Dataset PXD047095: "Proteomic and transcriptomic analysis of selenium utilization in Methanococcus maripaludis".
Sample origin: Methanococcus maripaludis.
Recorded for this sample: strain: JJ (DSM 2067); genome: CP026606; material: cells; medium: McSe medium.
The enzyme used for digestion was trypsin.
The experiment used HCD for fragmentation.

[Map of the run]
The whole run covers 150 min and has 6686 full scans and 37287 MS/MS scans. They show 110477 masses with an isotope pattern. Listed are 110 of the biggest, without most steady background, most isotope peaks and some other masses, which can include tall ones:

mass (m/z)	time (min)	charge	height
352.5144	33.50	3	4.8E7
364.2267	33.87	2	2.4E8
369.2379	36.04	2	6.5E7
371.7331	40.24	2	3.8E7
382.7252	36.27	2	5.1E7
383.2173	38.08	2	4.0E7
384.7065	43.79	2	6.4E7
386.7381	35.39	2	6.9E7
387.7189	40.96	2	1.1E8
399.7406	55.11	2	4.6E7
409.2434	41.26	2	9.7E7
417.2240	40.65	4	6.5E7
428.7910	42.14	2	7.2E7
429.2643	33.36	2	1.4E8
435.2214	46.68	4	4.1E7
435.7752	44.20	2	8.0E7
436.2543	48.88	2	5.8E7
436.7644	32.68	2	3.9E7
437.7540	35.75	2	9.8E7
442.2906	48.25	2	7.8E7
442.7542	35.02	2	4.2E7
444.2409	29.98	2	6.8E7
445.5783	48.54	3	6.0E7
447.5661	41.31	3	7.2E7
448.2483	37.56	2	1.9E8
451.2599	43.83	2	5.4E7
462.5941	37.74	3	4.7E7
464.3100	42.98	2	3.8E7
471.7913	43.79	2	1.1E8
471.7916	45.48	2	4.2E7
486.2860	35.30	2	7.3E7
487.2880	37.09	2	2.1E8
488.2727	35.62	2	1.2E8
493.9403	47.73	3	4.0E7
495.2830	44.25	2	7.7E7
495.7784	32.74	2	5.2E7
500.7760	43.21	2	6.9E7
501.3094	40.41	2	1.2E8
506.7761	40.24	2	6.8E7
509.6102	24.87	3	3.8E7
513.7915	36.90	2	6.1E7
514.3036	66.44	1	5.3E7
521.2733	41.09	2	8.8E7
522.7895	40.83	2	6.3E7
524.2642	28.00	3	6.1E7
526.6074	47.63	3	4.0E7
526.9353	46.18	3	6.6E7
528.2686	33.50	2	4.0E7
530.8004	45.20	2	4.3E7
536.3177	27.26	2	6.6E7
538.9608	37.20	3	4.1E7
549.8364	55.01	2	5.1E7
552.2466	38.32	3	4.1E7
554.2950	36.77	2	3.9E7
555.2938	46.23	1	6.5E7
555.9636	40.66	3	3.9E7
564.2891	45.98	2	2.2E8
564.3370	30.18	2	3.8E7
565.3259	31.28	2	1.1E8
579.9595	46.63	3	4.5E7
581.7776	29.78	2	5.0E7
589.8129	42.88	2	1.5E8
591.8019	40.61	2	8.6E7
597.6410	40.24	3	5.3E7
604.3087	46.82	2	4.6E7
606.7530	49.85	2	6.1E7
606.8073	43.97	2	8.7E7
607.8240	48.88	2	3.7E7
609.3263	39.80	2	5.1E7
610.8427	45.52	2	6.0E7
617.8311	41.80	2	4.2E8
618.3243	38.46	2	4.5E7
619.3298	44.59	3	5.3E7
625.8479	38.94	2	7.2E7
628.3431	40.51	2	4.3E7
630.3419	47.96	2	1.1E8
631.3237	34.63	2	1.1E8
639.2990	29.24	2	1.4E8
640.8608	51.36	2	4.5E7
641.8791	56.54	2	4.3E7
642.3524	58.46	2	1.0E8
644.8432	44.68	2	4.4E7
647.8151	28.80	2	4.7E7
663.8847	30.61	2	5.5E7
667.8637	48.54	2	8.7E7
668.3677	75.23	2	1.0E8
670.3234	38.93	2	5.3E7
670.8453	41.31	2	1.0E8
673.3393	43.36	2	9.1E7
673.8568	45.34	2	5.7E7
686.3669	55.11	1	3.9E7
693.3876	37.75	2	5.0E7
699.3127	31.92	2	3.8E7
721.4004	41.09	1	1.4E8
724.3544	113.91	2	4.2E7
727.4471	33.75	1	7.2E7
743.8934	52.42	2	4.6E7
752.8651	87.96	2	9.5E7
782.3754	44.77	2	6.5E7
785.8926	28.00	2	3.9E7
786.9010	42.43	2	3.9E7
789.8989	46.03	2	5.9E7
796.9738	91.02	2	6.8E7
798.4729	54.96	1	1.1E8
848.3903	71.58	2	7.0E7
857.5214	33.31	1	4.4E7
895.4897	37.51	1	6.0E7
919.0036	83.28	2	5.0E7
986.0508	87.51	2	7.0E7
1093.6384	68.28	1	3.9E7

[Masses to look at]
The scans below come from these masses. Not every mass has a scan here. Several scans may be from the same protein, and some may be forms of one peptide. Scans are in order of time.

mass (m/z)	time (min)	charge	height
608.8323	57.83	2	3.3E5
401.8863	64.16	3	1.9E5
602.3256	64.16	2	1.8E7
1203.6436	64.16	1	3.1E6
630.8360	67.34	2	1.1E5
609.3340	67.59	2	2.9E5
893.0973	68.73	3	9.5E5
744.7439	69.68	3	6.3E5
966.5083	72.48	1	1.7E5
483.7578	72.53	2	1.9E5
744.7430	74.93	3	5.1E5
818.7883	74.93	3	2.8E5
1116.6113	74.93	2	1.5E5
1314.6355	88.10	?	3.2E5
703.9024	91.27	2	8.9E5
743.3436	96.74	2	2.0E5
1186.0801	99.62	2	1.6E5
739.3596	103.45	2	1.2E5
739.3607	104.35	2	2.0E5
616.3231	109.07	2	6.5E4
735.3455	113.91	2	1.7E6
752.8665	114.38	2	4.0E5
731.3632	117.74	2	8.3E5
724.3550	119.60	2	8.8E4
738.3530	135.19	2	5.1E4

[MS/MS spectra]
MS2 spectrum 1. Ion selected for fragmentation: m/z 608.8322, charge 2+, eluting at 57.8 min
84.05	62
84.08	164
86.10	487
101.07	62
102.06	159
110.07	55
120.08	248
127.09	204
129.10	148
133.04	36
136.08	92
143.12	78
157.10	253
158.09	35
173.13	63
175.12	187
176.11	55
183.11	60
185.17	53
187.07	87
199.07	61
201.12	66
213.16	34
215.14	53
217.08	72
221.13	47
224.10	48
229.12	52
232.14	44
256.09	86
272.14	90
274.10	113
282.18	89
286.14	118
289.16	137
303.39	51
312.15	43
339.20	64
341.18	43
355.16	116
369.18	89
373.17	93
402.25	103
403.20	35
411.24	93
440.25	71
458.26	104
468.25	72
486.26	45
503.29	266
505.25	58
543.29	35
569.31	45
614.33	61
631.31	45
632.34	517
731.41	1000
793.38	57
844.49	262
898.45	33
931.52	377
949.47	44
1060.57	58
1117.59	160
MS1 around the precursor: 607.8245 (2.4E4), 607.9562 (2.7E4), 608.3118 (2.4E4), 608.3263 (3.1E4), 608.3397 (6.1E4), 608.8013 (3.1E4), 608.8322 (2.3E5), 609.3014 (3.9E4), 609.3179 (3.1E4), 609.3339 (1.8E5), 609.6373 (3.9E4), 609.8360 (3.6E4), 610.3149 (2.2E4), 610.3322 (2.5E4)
Peak labels: 84.05 [immonium E-H2O], 86.10 [immonium L/I], 102.06 [immonium E], 129.10 [a2], 157.10 [b2], 158.09 [y1-NH3], 173.13 [int. SI-CO], 175.12 [y1], 183.11 [int. SI-H2O], 185.17 [int. IV-CO], 187.07 [int. GQ[Deamidated]], 199.07 [int. Q[Deamidated]S-H2O], 201.12 [int. SI], 213.16 [int. IV], 215.14 [int. TI], 217.08 [int. Q[Deamidated]S], 229.12 [int. VE], 232.14 [y2], 256.09 [int. GQ[Deamidated]S-H2O], 272.14 [y3-NH3], 274.10 [int. GQ[Deamidated]S], 286.14 [b3], 289.16 [y3], 355.16 [b4-H2O], 373.17 [b4], 402.25 [y4], 458.26 [a5], 468.25 [b5-H2O], 486.26 [b5], 503.29 [y5], 614.33 [y6-H2O], 632.34 [y6], 731.41 [y7], 844.49 [y8], 931.52 [y9], 1060.57 [y10], 1117.59 [y11]
Assignment: VGQ[Deamidated]SIVETIGGR, very high

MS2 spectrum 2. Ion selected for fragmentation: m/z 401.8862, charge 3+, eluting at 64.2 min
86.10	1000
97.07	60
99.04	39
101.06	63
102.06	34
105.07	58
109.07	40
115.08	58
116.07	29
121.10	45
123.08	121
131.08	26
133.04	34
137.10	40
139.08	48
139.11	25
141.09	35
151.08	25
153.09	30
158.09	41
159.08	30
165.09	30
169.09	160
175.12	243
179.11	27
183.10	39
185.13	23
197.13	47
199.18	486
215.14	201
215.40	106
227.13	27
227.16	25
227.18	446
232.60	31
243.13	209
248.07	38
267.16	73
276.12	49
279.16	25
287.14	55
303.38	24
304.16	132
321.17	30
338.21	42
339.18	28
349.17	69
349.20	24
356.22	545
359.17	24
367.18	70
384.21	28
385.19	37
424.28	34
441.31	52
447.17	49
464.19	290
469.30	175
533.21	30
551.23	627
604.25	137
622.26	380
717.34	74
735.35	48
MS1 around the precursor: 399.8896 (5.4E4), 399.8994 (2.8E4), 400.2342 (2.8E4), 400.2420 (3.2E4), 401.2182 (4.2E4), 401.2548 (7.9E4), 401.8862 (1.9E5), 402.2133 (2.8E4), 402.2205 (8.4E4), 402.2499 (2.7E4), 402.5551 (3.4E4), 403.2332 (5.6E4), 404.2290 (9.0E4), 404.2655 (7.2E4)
Peak labels: 86.10 [immonium L/I], 102.06 [immonium E], 131.08 [int. AS-CO], 133.04 [immonium C(cam)], 158.09 [y1-NH3], 159.08 [int. AS], 175.12 [y1], 185.13 [int. LA], 199.18 [a2], 215.14 [int. IE-CO], 227.18 [b2], 232.60 [y3 2+], 243.13 [int. IE], 248.07 [int. SC[Carbamidomethyl]], 276.12 [y4 2+], 287.14 [y2-NH3], 304.16 [y2], 338.21 [b3-H2O], 356.22 [b3], 359.17 [y6-H2O 2+], 441.31 [a4], 447.17 [y3-NH3], 464.19 [y3], 469.30 [b4], 533.21 [y4-H2O], 551.23 [y4], 604.25 [y5-H2O], 622.26 [y5], 717.34 [y6-H2O], 735.35 [y6]
Assignment: LIELLASC[Carbamidomethyl]ER, very high

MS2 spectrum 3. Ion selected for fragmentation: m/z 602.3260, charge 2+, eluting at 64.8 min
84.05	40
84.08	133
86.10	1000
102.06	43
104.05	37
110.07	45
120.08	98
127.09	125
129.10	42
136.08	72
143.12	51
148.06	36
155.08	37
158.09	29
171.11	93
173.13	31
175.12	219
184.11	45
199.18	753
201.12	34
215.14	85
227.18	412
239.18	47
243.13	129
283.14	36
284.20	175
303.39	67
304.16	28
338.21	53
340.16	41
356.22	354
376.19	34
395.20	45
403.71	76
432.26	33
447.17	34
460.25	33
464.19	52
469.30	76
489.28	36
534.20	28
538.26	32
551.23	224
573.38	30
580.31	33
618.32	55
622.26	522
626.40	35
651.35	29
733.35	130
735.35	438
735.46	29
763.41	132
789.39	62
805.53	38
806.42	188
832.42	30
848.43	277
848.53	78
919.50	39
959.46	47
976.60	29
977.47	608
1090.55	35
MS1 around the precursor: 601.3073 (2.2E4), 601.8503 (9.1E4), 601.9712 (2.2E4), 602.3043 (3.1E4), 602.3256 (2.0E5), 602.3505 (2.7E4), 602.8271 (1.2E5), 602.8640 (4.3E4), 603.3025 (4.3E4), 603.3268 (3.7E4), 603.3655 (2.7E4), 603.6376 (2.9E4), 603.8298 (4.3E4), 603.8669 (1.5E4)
Same neutral mass as scan 2, at another charge. Recurring here: that scan's b3, b4, y1, y2, y3, y4, y5 and y6.
Peak labels: 84.05 [immonium E-H2O], 86.10 [immonium L/I], 102.06 [immonium E], 158.09 [y1-NH3], 175.12 [y1], 199.18 [a2], 215.14 [int. IE-CO], 227.18 [b2], 243.13 [int. IE], 304.16 [y2], 338.21 [b3-H2O], 356.22 [b3], 447.17 [y3-NH3], 464.19 [y3], 469.30 [b4], 534.20 [y4-NH3], 551.23 [y4], 622.26 [y5], 735.35 [y6], 848.43 [y7], 959.46 [y8-H2O], 977.47 [y8], 1090.55 [y9]
Assignment: LIELLASC[Carbamidomethyl]ER, very high

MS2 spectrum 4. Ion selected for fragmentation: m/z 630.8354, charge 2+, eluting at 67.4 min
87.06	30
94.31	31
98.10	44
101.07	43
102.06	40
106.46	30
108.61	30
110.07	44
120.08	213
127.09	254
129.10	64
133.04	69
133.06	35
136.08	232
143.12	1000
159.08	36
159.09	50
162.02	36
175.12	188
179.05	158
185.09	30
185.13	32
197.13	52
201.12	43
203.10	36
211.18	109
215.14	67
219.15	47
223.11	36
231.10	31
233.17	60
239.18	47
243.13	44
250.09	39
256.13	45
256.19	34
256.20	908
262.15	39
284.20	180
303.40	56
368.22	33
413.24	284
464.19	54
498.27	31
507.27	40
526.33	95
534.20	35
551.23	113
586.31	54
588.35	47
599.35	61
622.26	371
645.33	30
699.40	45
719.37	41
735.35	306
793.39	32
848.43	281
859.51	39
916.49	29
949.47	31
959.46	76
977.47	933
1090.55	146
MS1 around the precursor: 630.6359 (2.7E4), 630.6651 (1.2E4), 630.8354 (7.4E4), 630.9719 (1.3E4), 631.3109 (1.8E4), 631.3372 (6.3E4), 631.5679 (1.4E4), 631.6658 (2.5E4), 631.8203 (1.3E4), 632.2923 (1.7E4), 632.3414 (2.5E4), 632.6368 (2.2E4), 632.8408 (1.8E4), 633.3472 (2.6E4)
Against scan 3, the neutral mass is about 57.02 Da heavier. Recurring here: that scan's y1, y3, y4, y5, y6, y7, y8 and y9. Shifted by that mass: that scan's b2 to 284.20, b3 to 413.24, b4 to 526.33.
Peak labels: 102.06 [immonium E], 133.04 [immonium C(cam)], 143.12 [a1], 159.08 [int. AS], 175.12 [y1], 185.13 [int. LA], 215.14 [int. IE-CO], 243.13 [int. IE], 256.20 [a2], 284.20 [b2], 413.24 [b3], 464.19 [y3], 526.33 [b4], 534.20 [y4-NH3], 551.23 [y4], 622.26 [y5], 735.35 [y6], 848.43 [y7], 959.46 [y8-H2O], 977.47 [y8], 1090.55 [y9]
Assignment: [Carbamidomethyl]-LIELLASC[Carbamidomethyl]ER, high

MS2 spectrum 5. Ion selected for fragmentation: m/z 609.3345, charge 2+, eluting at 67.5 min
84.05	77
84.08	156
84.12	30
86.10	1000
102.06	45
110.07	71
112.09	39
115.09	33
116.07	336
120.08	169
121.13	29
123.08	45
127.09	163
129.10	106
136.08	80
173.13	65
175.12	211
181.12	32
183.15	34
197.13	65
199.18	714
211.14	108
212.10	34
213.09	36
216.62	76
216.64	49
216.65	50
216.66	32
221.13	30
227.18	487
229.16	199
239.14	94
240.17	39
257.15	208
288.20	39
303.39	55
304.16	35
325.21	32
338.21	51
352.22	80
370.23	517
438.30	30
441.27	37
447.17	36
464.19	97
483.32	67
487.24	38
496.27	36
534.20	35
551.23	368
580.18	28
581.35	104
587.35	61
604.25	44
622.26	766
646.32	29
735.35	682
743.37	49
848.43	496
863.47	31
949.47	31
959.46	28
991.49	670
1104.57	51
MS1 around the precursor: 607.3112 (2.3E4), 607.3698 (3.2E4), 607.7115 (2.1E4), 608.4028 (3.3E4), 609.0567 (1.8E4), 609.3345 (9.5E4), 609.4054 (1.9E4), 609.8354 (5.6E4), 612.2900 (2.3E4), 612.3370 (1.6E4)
Against scan 3, this peptide measures about 14.02 Da heavier. Recurring here: scan 3's b2, y1, y2, y3, y4, y5, y6 and y7. Moved by the same mass: scan 3's b3 to 370.23, b4 to 483.32, y8 to 991.49, y9 to 1104.57.
Peak labels: 84.05 [immonium E-H2O], 86.10 [immonium L/I], 102.06 [immonium E], 112.09 [immonium R-NH3], 175.12 [y1], 199.18 [a2], 227.18 [b2], 229.16 [int. IE[Methyl]-CO], 239.14 [int. IE[Methyl]-H2O], 257.15 [int. IE[Methyl]], 304.16 [y2], 352.22 [b3-H2O], 370.23 [b3], 441.27 [int. E[Methyl]LLA], 447.17 [y3-NH3], 464.19 [y3], 483.32 [b4], 487.24 [y8-H2O 2+], 534.20 [y4-NH3], 551.23 [y4], 604.25 [y5-H2O], 622.26 [y5], 735.35 [y6], 848.43 [y7], 991.49 [y8], 1104.57 [y9]
Assignment: LIE[Methyl]LLASC[Carbamidomethyl]ER, high

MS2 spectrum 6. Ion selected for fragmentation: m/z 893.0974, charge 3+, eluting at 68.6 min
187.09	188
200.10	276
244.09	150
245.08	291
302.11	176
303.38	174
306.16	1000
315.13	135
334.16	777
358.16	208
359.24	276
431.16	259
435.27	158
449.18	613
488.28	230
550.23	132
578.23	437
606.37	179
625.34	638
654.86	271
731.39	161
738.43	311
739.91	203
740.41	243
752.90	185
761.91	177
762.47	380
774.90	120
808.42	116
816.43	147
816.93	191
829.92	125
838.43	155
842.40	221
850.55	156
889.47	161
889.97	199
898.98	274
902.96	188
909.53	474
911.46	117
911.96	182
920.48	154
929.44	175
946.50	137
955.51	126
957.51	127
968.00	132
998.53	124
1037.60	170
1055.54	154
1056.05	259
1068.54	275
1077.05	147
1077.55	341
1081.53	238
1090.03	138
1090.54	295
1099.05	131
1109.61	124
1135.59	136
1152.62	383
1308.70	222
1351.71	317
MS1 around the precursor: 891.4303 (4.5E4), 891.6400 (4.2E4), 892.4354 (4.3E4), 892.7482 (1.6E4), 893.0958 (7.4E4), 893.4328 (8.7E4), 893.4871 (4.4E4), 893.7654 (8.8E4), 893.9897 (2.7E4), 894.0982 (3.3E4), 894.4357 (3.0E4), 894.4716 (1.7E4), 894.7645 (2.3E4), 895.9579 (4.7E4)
Peak labels: no assignments
Assignment: not identified

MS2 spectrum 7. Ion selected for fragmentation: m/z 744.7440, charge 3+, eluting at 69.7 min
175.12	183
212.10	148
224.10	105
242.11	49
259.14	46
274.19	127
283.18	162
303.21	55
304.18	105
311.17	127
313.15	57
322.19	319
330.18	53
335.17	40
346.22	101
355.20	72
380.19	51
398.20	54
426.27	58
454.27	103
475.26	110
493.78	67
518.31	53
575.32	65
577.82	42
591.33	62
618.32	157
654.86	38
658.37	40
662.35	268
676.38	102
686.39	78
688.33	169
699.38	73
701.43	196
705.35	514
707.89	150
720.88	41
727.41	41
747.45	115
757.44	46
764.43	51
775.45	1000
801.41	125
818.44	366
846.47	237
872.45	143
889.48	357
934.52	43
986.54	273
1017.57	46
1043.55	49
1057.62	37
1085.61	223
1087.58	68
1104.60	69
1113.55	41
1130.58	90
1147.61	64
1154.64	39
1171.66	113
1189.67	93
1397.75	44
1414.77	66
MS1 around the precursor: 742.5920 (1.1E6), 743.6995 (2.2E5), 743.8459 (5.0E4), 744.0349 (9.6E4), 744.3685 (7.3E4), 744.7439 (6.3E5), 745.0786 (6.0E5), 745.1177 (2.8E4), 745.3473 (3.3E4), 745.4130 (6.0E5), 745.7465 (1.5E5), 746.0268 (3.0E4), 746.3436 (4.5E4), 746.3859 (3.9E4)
Peak labels: 175.12 [y1], 212.10 [int. PGG], 303.21 [y2], 304.18 [b3-H2O], 311.17 [int. GVPG], 322.19 [b3], 355.20 [int. PVTG], 398.20 [int. PGGVS], 454.27 [int. PVTGV], 493.78 [b11 2+], 518.31 [b5], 577.82 [b13-H2O 2+], 658.37 [b7-H2O], 676.38 [b7], 747.45 [a8], 757.44 [b8-H2O], 775.45 [b8], 986.54 [b11], 1057.62 [a12], 1085.61 [b12], 1154.64 [b13-H2O]
Assignment: AIHPVTGVPGGVSK[Succinyl]ALSEEKR, very low or AIHPVTGVPGGVSKALSEEK[Succinyl]R, very low
The peaks do not settle the modification site.

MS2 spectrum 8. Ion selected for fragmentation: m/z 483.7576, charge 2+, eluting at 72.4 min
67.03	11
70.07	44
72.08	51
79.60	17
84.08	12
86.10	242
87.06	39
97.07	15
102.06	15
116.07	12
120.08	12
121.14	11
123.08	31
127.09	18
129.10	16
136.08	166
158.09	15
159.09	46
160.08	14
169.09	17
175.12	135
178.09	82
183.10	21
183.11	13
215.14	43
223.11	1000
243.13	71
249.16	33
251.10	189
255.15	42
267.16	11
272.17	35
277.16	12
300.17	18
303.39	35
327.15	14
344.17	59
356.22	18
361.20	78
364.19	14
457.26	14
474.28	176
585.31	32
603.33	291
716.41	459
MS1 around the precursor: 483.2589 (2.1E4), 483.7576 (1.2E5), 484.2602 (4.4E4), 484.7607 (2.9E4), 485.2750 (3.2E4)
Peak labels: 86.10 [immonium L/I], 102.06 [immonium E], 136.08 [immonium Y], 158.09 [y1-NH3], 159.09 [immonium W], 175.12 [y1], 215.14 [int. LE-CO], 223.11 [a2], 243.13 [int. LE], 249.16 [int. YL-CO], 251.10 [b2], 277.16 [int. YL], 300.17 [int. LW], 344.17 [y2-NH3], 356.22 [int. LEL], 361.20 [y2], 364.19 [b3], 457.26 [y3-NH3], 474.28 [y3], 585.31 [y4-H2O], 603.33 [y4], 716.41 [y5]
Assignment: SYLELWR, very high

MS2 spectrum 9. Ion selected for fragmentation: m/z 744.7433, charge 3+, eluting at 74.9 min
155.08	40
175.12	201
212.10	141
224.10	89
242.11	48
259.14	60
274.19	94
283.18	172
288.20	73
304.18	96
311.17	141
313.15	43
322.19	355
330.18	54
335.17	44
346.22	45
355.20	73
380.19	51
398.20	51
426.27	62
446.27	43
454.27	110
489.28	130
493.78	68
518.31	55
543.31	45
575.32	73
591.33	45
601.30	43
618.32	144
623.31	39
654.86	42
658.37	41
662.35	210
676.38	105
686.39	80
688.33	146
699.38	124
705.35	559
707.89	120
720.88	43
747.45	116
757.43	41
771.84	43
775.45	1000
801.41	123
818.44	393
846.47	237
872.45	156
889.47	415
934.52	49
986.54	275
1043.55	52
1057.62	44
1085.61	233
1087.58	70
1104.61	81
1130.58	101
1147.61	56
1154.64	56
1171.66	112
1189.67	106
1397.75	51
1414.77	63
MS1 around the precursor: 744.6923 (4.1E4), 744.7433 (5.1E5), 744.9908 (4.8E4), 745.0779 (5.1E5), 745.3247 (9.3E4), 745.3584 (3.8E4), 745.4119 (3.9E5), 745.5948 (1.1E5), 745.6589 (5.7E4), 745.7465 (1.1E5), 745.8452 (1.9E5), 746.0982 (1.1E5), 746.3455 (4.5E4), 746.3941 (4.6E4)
Peak labels: 175.12 [y1], 212.10 [int. PGG], 304.18 [b3-H2O], 311.17 [int. GVPG], 322.19 [b3], 355.20 [int. PVTG], 398.20 [int. PGGVS], 454.27 [int. PVTGV], 493.78 [b11 2+], 518.31 [b5], 543.31 [b12 2+], 658.37 [b7-H2O], 676.38 [b7], 686.39 [b15 2+], 720.88 [y13-NH3 2+], 747.45 [a8], 757.43 [b8-H2O], 775.45 [b8], 986.54 [b11], 1057.62 [a12], 1085.61 [b12], 1154.64 [b13-H2O]
Assignment: AIHPVTGVPGGVSKALSEEK[Succinyl]R, very low

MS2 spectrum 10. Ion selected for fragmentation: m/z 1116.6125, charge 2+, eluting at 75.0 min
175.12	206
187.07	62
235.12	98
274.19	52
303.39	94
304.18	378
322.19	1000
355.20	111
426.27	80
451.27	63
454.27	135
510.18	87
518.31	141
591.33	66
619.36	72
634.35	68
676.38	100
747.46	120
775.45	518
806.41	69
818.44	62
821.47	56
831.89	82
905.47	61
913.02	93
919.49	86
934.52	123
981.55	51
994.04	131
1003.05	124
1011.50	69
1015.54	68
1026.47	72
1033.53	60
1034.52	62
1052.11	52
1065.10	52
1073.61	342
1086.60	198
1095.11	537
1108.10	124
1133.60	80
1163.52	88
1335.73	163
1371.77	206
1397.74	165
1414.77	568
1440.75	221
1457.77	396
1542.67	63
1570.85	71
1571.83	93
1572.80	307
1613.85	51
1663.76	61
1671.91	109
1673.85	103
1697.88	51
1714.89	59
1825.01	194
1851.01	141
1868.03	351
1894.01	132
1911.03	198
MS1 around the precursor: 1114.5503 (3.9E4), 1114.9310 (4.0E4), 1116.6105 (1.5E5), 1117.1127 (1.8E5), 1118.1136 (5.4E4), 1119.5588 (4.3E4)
Peak labels: 175.12 [y1], 304.18 [b3-H2O], 322.19 [b3], 355.20 [int. PVTG], 454.27 [int. PVTGV], 518.31 [b5], 619.36 [b6], 676.38 [b7], 747.46 [a8], 775.45 [b8], 1015.54 [y19-H2O 2+], 1108.10 [precursor-NH3 2+], 1371.77 [b15], 1440.75 [y13-NH3], 1457.77 [y13], 1613.85 [y15], 1697.88 [y16-NH3], 1714.89 [y16], 1894.01 [y18-NH3], 1911.03 [y18]
Assignment: AIHPVTGVPGGVSKALSEEK[Succinyl]R, very low or AIHPVTGVPGGVSK[Succinyl]ALSEEKR, very low
The peaks do not settle the modification site.

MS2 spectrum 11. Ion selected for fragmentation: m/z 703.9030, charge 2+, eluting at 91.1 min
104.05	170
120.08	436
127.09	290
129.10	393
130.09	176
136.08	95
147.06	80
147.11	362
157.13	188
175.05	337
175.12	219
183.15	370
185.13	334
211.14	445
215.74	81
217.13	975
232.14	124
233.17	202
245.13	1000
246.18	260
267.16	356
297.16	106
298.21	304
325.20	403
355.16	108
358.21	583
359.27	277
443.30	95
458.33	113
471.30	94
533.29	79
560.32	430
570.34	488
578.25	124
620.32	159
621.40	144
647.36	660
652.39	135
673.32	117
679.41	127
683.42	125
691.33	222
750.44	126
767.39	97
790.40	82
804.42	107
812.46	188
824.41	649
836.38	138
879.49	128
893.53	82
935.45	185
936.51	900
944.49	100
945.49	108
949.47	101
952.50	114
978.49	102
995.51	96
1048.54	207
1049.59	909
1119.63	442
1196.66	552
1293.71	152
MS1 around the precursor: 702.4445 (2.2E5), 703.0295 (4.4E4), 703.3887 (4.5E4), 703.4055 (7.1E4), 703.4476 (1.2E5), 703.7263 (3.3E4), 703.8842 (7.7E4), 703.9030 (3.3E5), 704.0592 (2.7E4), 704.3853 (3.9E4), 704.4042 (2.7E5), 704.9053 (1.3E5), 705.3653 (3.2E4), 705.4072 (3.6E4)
Peak labels: 120.08 [immonium F], 129.10 [y1-H2O], 130.09 [y1-NH3], 136.08 [immonium Y], 147.11 [y1], 183.15 [a2], 211.14 [b2], 217.13 [int. PF-CO], 245.13 [int. PF], 246.18 [y2], 358.21 [b3], 359.27 [y3], 443.30 [a4], 458.33 [y4], 471.30 [b4], 621.40 [y5], 647.36 [y11 2+], 673.32 [int. PFLGEE], 750.44 [y6], 879.49 [y7], 936.51 [y8], 949.47 [b8], 1048.54 [b9], 1049.59 [y9], 1196.66 [y10], 1293.71 [y11]
Assignment: IPFLGEEYVLVK, low or LPFLGEEYVLVK, low
These differ only by I and L, which have the same mass.

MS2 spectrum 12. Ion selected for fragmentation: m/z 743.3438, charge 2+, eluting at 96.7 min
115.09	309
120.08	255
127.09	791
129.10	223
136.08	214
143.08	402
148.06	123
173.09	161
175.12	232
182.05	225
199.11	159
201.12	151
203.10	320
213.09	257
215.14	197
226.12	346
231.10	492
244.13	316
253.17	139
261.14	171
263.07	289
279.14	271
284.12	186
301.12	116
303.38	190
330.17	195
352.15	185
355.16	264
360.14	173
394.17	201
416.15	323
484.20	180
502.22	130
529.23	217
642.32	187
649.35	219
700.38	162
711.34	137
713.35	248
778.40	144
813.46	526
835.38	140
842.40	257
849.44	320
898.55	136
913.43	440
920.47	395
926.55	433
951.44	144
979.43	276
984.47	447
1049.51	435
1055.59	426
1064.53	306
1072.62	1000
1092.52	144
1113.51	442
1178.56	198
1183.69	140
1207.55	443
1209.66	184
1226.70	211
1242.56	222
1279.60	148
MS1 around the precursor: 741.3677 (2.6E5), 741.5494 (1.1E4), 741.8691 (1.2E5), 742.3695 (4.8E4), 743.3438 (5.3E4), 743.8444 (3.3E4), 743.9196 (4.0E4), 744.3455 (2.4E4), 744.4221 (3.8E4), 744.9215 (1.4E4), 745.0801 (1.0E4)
Peak labels: no assignments
Assignment: no confident match

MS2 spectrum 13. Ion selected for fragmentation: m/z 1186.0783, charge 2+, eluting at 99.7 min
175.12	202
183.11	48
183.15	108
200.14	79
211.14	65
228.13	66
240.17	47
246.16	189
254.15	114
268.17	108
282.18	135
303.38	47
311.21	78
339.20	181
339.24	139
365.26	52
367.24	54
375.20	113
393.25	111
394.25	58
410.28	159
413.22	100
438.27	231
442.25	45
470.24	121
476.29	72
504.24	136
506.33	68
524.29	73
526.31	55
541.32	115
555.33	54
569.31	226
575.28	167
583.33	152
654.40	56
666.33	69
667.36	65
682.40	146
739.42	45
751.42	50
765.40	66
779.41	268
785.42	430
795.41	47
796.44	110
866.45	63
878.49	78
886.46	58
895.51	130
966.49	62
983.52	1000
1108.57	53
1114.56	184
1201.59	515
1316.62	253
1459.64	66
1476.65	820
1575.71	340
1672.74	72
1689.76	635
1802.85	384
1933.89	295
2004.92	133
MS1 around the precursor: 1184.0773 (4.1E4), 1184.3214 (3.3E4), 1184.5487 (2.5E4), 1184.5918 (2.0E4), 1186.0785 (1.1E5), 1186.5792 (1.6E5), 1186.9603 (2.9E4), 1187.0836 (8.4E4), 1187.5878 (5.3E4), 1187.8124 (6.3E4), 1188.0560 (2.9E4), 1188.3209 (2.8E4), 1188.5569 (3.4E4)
Peak labels: 175.12 [y1], 183.15 [int. PL-CO], 200.14 [int. LN-CO], 211.14 [int. PL], 228.13 [int. LN], 246.16 [y2], 254.15 [b3], 268.17 [int. GPL], 282.18 [int. PLA], 339.20 [int. GPLA], 339.24 [a4], 367.24 [b4], 375.20 [y3], 410.28 [a5], 413.22 [int. PLAM], 438.27 [b5], 504.24 [y4], 526.31 [int. PLAML], 541.32 [a6], 569.31 [b6], 575.28 [y5], 654.40 [a7], 682.40 [b7], 779.41 [b8-NH3], 785.42 [y7], 796.44 [b8], 878.49 [b9-NH3], 886.46 [y8], 895.51 [b9], 966.49 [y9-NH3], 983.52 [y9], 1114.56 [y10], 1201.59 [y11], 1316.62 [y12], 1476.65 [y13], 1575.71 [y14], 1672.74 [y15-NH3], 1689.76 [y15], 1802.85 [y16], 1933.89 [y17], 2004.92 [y18]
Assignment: VGPLAMLNVC[Carbamidomethyl]DSMPTPLAEEAR, very high

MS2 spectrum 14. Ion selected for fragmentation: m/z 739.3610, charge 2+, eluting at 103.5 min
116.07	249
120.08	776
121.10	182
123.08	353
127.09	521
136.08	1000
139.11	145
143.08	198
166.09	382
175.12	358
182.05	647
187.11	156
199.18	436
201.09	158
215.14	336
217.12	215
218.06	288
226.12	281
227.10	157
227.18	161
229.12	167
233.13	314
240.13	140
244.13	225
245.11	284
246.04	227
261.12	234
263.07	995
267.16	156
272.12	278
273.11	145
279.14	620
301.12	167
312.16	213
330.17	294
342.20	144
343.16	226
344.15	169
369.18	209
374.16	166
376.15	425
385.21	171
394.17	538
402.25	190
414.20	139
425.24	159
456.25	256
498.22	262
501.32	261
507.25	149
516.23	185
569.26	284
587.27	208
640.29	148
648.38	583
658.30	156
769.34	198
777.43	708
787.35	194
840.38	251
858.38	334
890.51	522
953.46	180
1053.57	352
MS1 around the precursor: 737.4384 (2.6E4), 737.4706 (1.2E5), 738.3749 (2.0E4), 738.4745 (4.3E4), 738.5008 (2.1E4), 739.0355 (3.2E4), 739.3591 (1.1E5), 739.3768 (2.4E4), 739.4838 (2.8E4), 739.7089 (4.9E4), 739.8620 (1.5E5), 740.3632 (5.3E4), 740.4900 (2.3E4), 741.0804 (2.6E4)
Peak labels: 143.08 [b2], 215.14 [y2-CH4SO], 226.12 [b3-H2O], 244.13 [b3], 272.12 [int. EAA], 279.14 [y2], 330.17 [y3-CH4SO], 342.20 [int. LID], 343.16 [int. AAEA], 344.15 [int. E[Methyl]EA], 369.18 [b4-H2O], 374.16 [int. TE[Methyl]E], 376.15 [y3-H2O], 385.21 [int. AEAL], 394.17 [y3], 498.22 [b5-H2O], 507.25 [y4], 516.23 [b5], 569.26 [b6-H2O], 587.27 [b6], 640.29 [b7-H2O], 658.30 [b7], 769.34 [b8-H2O], 787.35 [b8], 840.38 [b9-H2O], 858.38 [b9], 953.46 [b10-H2O]
Assignment: AATE[Methyl]EAAEALIDM[Oxidation]L, high or AATEE[Methyl]AAEALIDM[Oxidation]L, very low
The peaks do not settle the modification site.

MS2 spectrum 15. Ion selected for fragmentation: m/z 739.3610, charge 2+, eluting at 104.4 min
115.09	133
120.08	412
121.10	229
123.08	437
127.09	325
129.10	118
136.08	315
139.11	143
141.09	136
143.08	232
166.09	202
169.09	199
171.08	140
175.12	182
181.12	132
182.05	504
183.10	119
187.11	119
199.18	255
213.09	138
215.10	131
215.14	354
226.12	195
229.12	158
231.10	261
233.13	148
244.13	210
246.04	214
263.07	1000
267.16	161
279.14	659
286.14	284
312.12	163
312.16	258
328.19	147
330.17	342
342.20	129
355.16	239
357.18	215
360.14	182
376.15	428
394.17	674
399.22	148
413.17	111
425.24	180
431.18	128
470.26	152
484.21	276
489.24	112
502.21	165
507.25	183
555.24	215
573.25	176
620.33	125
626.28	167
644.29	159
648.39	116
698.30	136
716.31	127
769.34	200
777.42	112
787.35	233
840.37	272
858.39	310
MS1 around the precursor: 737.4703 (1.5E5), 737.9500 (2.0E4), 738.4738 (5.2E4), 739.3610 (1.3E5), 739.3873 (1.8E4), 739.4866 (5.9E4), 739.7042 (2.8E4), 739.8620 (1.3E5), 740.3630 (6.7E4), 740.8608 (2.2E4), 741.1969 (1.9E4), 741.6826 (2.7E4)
The same precursor as scan 14. A modification may sit on another residue here, which would move the fragments between the two sites. The peaks in common include that scan's b2, b3, b8, b9, y2, y3 and y4.
Peak labels: 115.09 [a2], 143.08 [b2], 215.14 [y2-CH4SO], 226.12 [b3-H2O], 244.13 [b3], 279.14 [y2], 286.14 [int. AAE[Methyl]], 328.19 [int. E[Methyl]AL], 330.17 [y3-CH4SO], 342.20 [int. LID], 355.16 [b4-H2O], 357.18 [int. AAE[Methyl]A], 360.14 [int. TEE], 376.15 [y3-H2O], 394.17 [y3], 399.22 [int. AE[Methyl]AL], 431.18 [int. ATEE], 484.21 [b5-H2O], 489.24 [y4-H2O], 502.21 [b5], 507.25 [y4], 555.24 [b6-H2O], 573.25 [b6], 620.33 [y5], 626.28 [b7-H2O], 644.29 [b7], 769.34 [b8-H2O], 787.35 [b8], 840.37 [b9-H2O], 858.39 [b9]
Assignment: AATEEAAE[Methyl]ALIDM[Oxidation]L, high

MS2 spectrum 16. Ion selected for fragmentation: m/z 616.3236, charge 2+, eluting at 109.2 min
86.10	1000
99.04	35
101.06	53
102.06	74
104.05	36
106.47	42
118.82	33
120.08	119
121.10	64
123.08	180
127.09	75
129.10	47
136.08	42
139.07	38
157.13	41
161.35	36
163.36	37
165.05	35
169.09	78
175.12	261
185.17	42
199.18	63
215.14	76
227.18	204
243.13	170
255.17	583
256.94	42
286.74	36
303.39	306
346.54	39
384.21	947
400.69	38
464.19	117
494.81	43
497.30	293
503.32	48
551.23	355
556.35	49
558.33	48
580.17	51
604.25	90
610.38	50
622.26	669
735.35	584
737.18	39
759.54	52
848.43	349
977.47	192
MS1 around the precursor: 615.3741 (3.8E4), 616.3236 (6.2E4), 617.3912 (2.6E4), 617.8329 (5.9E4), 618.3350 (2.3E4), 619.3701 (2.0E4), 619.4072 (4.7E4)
Compared with scan 3, the neutral mass is about 28.00 Da heavier. Recurring here: that scan's y1, y3, y4, y5, y6, y7 and y8. Moved by the same mass: scan 3's b2 to 255.17, b3 to 384.21, b4 to 497.30.
Peak labels: 86.10 [immonium L/I], 102.06 [immonium E], 175.12 [y1], 215.14 [int. IE-CO], 227.18 [a2], 243.13 [int. IE], 255.17 [b2], 384.21 [b3], 464.19 [y3], 497.30 [b4], 551.23 [y4], 604.25 [y5-H2O], 610.38 [b5], 622.26 [y5], 735.35 [y6], 848.43 [y7], 977.47 [y8]
Assignment: [Formyl]-LIELLASC[Carbamidomethyl]ER, high

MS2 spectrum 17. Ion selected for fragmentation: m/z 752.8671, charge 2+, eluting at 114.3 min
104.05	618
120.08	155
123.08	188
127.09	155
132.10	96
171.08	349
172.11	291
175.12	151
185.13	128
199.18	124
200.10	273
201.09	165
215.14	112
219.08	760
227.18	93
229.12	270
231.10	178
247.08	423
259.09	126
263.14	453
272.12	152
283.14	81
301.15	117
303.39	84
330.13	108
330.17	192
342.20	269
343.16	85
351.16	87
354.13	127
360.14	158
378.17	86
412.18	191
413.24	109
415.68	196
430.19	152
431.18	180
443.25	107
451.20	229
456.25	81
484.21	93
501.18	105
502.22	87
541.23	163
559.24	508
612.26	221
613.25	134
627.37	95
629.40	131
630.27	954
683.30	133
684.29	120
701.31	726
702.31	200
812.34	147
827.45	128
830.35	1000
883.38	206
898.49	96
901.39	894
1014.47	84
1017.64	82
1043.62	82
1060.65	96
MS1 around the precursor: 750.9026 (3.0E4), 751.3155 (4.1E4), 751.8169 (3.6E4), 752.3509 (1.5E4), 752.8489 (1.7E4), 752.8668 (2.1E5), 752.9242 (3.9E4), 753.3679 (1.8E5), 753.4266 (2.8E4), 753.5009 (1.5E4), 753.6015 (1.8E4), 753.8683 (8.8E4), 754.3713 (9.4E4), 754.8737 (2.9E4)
Peak labels: 104.05 [immonium M], 132.10 [y1], 172.11 [a2], 185.13 [int. AL], 199.18 [int. LI-CO], 200.10 [b2], 201.09 [int. EA], 219.08 [int. DM-CO], 227.18 [int. LI], 229.12 [int. ID], 231.10 [int. TE], 247.08 [int. DM], 259.09 [int. EE], 263.14 [y2], 272.12 [int. EAA], 283.14 [b3-H2O], 301.15 [b3], 330.13 [int. EEA], 342.20 [int. LID], 343.16 [int. AAEA], 360.14 [int. TEE], 378.17 [y3], 412.18 [b4-H2O], 413.24 [int. ALID], 430.19 [b4], 431.18 [int. ATEE], 541.23 [b5-H2O], 559.24 [b5], 612.26 [b6-H2O], 630.27 [b6], 683.30 [b7-H2O], 701.31 [b7], 812.34 [b8-H2O], 830.35 [b8], 883.38 [b9-H2O], 901.39 [b9], 1014.47 [b10]
Assignment: [Carbamidomethyl]-AATEEAAEALIDML, moderate

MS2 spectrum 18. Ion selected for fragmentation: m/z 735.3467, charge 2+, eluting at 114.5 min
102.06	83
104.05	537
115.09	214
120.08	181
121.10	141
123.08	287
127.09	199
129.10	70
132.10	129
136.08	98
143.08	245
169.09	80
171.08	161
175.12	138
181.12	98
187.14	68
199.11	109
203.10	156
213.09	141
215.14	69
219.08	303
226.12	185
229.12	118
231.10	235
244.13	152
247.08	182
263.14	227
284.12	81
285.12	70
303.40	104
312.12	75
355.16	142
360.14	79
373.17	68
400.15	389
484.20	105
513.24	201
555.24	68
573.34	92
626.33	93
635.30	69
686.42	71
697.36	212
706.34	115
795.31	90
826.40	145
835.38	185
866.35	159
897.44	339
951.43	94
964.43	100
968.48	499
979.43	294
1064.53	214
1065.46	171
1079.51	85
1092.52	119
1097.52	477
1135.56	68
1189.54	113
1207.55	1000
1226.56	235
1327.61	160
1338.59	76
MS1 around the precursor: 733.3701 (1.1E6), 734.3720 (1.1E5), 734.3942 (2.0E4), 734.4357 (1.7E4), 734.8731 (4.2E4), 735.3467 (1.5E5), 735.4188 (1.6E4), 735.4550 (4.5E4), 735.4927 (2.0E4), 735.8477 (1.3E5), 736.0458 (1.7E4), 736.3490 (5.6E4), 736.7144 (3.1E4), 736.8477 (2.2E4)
Peak labels: 102.06 [immonium E], 104.05 [immonium M], 115.09 [a2], 132.10 [y1], 143.08 [b2], 203.10 [int. TE-CO], 213.09 [int. TE-H2O], 226.12 [b3-H2O], 231.10 [int. TE], 244.13 [b3], 263.14 [y2], 355.16 [b4-H2O], 360.14 [int. TEE], 373.17 [b4], 400.15 [y3], 484.20 [b5-H2O], 513.24 [y4], 555.24 [b6-H2O], 626.33 [y5], 697.36 [y6], 826.40 [y7], 897.44 [y8], 968.48 [y9], 1079.51 [y10-H2O], 1097.52 [y10], 1189.54 [b12-H2O], 1207.55 [b12], 1226.56 [y11], 1327.61 [y12], 1338.59 [b13]
Assignment: AATEEAAEALIDML plus a sodium ion in place of a proton (+21.982 Da), site not determined, high

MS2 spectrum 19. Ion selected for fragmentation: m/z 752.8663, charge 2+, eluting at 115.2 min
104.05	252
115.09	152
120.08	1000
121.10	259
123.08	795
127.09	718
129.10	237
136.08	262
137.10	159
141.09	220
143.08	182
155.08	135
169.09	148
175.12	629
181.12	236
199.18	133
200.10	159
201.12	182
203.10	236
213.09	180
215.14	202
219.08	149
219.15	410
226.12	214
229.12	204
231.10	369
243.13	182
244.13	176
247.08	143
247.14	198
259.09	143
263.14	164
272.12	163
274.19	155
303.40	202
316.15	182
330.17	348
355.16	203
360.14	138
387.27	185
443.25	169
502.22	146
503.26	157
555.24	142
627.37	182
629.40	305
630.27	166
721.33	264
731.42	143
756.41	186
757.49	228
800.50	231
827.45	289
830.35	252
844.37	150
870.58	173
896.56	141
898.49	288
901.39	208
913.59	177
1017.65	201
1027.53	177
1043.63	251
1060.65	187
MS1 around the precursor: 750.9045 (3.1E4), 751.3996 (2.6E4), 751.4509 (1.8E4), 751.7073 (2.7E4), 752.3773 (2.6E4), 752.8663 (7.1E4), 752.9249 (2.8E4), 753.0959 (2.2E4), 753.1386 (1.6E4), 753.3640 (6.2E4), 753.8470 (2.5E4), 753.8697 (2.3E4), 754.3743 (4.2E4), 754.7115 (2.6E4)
Peak labels: 104.05 [immonium M], 115.09 [a2], 143.08 [b2], 226.12 [b3-H2O], 244.13 [b3], 263.14 [y2], 355.16 [b4-H2O], 502.22 [b5], 555.24 [b6-H2O], 830.35 [b8], 901.39 [b9]
Assignment: AATEEAAE[Carbamidomethyl]ALIDML, very low or AATEE[Carbamidomethyl]AAEALIDML, very low
The peaks do not settle the modification site.

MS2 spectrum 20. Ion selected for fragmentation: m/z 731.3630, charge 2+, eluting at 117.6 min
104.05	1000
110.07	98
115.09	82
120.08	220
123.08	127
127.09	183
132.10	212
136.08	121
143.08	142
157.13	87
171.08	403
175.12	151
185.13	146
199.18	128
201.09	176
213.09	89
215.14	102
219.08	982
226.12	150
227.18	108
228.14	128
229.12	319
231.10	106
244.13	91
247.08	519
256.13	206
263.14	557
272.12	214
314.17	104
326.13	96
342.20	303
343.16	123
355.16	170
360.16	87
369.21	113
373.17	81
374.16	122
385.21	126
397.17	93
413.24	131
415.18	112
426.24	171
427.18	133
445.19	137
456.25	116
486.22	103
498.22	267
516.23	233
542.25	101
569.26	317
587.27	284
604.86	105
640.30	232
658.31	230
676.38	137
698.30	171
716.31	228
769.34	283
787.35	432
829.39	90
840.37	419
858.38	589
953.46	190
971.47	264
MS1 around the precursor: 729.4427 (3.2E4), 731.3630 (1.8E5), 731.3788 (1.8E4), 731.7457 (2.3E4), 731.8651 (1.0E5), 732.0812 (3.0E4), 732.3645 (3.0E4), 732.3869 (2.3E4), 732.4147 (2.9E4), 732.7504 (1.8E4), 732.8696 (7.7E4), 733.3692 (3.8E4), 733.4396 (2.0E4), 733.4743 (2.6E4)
Compared with scan 14, the neutral mass is about 16.00 Da lighter. The peaks in common include that scan's b2, b3, b5, b6, b7, b8 and b9. Moved by the same mass: that scan's y2 to 263.14.
Peak labels: 104.05 [immonium M], 115.09 [a2], 132.10 [y1], 143.08 [b2], 157.13 [int. AL-CO], 185.13 [int. AL], 199.18 [int. LI-CO], 201.09 [int. AE], 213.09 [int. TE-H2O], 219.08 [int. DM-CO], 226.12 [b3-H2O], 227.18 [int. LI], 229.12 [int. ID], 231.10 [int. TE], 244.13 [b3], 247.08 [int. DM], 263.14 [y2], 272.12 [int. AAE], 314.17 [int. EAL], 342.20 [int. LID], 343.16 [int. AAEA], 355.16 [b4-H2O], 360.16 [y3-H2O], 373.17 [b4], 374.16 [int. TEE[Methyl]], 385.21 [int. AEAL], 413.24 [int. ALID], 415.18 [int. EE[Methyl]AA], 445.19 [int. ATEE[Methyl]], 498.22 [b5-H2O], 516.23 [b5], 569.26 [b6-H2O], 587.27 [b6], 640.30 [b7-H2O], 658.31 [b7], 769.34 [b8-H2O], 787.35 [b8], 840.37 [b9-H2O], 858.38 [b9], 953.46 [b10-H2O], 971.47 [b10]
Assignment: AATEE[Methyl]AAEALIDML, high

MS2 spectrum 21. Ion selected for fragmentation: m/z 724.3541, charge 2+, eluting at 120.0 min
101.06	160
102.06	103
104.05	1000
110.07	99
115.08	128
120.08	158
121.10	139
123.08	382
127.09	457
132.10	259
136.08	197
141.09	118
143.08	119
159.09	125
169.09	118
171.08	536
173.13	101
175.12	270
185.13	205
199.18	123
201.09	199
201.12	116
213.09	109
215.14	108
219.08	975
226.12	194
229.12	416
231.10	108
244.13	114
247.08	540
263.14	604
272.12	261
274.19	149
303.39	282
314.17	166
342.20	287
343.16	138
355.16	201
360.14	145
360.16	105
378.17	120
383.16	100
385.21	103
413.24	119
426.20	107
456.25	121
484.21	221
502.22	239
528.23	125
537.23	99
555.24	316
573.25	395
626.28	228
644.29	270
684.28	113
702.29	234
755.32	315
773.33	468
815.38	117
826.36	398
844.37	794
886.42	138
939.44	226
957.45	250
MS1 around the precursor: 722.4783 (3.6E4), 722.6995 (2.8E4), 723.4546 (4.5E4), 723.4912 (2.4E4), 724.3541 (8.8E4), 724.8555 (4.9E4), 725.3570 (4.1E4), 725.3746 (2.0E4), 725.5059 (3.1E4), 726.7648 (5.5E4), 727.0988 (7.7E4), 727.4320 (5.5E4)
Relative to scan 20, the neutral mass is about 14.02 Da lighter. Recurring here: that scan's b2, b3, y1 and y2. Shifted by that mass: scan 20's b5 to 502.22, b6 to 573.25, b7 to 644.29, b8 to 773.33, b9 to 844.37.
Peak labels: 102.06 [immonium E], 104.05 [immonium M], 132.10 [y1], 143.08 [b2], 185.13 [int. AL], 201.09 [int. EA], 201.12 [int. ID-CO], 213.09 [int. TE-H2O], 219.08 [int. DM-CO], 226.12 [b3-H2O], 229.12 [int. ID], 231.10 [int. TE], 244.13 [b3], 247.08 [int. DM], 263.14 [y2], 272.12 [int. EAA], 314.17 [int. EAL], 342.20 [int. LID], 343.16 [int. AAEA], 355.16 [b4-H2O], 360.14 [int. TEE], 360.16 [y3-H2O], 378.17 [y3], 385.21 [int. AEAL], 413.24 [int. ALID], 484.21 [b5-H2O], 502.22 [b5], 555.24 [b6-H2O], 573.25 [b6], 626.28 [b7-H2O], 644.29 [b7], 755.32 [b8-H2O], 773.33 [b8], 826.36 [b9-H2O], 844.37 [b9], 939.44 [b10-H2O], 957.45 [b10]
Assignment: AATEEAAEALIDML, very high

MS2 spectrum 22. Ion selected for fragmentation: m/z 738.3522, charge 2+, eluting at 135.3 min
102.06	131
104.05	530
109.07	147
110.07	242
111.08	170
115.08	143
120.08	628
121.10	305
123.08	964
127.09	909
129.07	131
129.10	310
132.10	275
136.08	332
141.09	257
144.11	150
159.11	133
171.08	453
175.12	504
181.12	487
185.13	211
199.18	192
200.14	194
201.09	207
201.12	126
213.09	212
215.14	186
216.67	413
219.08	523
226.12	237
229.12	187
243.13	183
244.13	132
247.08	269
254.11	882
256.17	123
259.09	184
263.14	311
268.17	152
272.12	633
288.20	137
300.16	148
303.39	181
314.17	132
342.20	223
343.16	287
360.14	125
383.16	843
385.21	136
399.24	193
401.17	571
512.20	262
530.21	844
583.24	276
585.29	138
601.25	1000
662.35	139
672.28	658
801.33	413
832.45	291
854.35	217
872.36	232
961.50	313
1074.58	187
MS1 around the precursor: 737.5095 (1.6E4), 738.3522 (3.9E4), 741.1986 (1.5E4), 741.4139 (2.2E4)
Relative to scan 21, this peptide measures about 28.00 Da heavier. The peaks in common include scan 21's y1 and y2. Moved by the same mass: that scan's b2 to 171.08, b3 to 272.12, b5 to 530.21, b6 to 601.25, b7 to 672.28.
Peak labels: 102.06 [immonium E], 104.05 [immonium M], 132.10 [y1], 171.08 [b2], 185.13 [int. AL], 201.09 [int. EA], 201.12 [int. ID-CO], 219.08 [int. DM-CO], 229.12 [int. ID], 244.13 [a3], 247.08 [int. DM], 254.11 [b3-H2O], 259.09 [int. EE], 263.14 [y2], 272.12 [b3], 314.17 [int. EAL], 342.20 [int. LID], 343.16 [int. AAEA], 360.14 [int. TEE], 383.16 [b4-H2O], 385.21 [int. AEAL], 401.17 [b4], 512.20 [b5-H2O], 530.21 [b5], 583.24 [b6-H2O], 601.25 [b6], 672.28 [b7], 801.33 [b8], 854.35 [b9-H2O], 872.36 [b9]
Assignment: [Formyl]-AATEEAAEALIDML, high

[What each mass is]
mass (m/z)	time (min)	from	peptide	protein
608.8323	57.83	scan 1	VGQ[Deamidated]SIVETIGGR	F420-non-reducing hydrogenase large subunit (A0A7J9NQH2)
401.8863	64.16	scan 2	LIELLASC[Carbamidomethyl]ER	F420-non-reducing hydrogenase large subunit (A0A7J9NQH2)
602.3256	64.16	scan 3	LIELLASC[Carbamidomethyl]ER	F420-non-reducing hydrogenase large subunit (A0A7J9NQH2)
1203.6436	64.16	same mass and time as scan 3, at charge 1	LIELLASC[Carbamidomethyl]ER	F420-non-reducing hydrogenase large subunit (A0A7J9NQH2)
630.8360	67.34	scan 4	[Carbamidomethyl]-LIELLASC[Carbamidomethyl]ER	F420-non-reducing hydrogenase large subunit (A0A7J9NQH2)
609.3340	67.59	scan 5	LIE[Methyl]LLASC[Carbamidomethyl]ER	F420-non-reducing hydrogenase large subunit (A0A7J9NQH2)
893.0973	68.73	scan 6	not assigned	-
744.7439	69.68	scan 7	AIHPVTGVPGGVSK[Succinyl]ALSEEKR (only a guess)	F420-non-reducing hydrogenase large subunit (A0A7J9NQH2), if the peptide is right
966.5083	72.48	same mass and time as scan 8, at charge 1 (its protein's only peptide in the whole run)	SYLELWR	cyaB (rests on one peptide)
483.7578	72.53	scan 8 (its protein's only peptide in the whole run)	SYLELWR	cyaB (rests on one peptide)
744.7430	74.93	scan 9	AIHPVTGVPGGVSKALSEEK[Succinyl]R (only a guess)	F420-non-reducing hydrogenase large subunit (A0A7J9NQH2), if the peptide is right
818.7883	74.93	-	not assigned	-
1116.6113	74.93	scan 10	AIHPVTGVPGGVSKALSEEK[Succinyl]R (only a guess)	F420-non-reducing hydrogenase large subunit (A0A7J9NQH2), if the peptide is right
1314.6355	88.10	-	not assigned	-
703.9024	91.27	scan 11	IPFLGEEYVLVK (I or L uncertain)	S-layer protein (TIGR01564 family) (A0A2L1CA24)
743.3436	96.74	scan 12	not assigned	-
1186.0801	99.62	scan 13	VGPLAMLNVC[Carbamidomethyl]DSMPTPLAEEAR	F420-non-reducing hydrogenase large subunit (A0A7J9NQH2)
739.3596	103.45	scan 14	AATE[Methyl]EAAEALIDM[Oxidation]L (site uncertain)	S-layer protein (TIGR01564 family) (A0A2L1CA24)
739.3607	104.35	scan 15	AATEEAAE[Methyl]ALIDM[Oxidation]L	S-layer protein (TIGR01564 family) (A0A2L1CA24)
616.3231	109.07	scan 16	[Formyl]-LIELLASC[Carbamidomethyl]ER	F420-non-reducing hydrogenase large subunit (A0A7J9NQH2)
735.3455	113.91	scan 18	AATEEAAEALIDML plus a sodium ion in place of a proton (+21.982 Da), site not determined	S-layer protein (TIGR01564 family) (A0A2L1CA24)
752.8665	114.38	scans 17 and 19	[Carbamidomethyl]-AATEEAAEALIDML (uncertain)	S-layer protein (TIGR01564 family) (A0A2L1CA24), if the peptide is right
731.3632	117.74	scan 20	AATEE[Methyl]AAEALIDML	S-layer protein (TIGR01564 family) (A0A2L1CA24)
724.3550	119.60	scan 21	AATEEAAEALIDML	S-layer protein (TIGR01564 family) (A0A2L1CA24)
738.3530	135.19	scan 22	[Formyl]-AATEEAAEALIDML	S-layer protein (TIGR01564 family) (A0A2L1CA24)

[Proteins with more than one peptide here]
- Scans 1, 2, 3, 4, 5, 13 and 16: 3 peptides of F420-non-reducing hydrogenase large subunit (HNP85_001409, A0A7J9NQH2). These scans cover residues 149-160, 288-309 and 331-340 of its 418 residues. Scans 7, 9 and 10 may belong here too.
- Scans 11, 14, 15, 18, 20, 21 and 22: 2 peptides of S-layer protein (TIGR01564 family) (MMJJ_06560, A0A2L1CA24). These scans cover residues 217-228 and 525-538 of its 538 residues. Scans 17 and 19 may belong here too.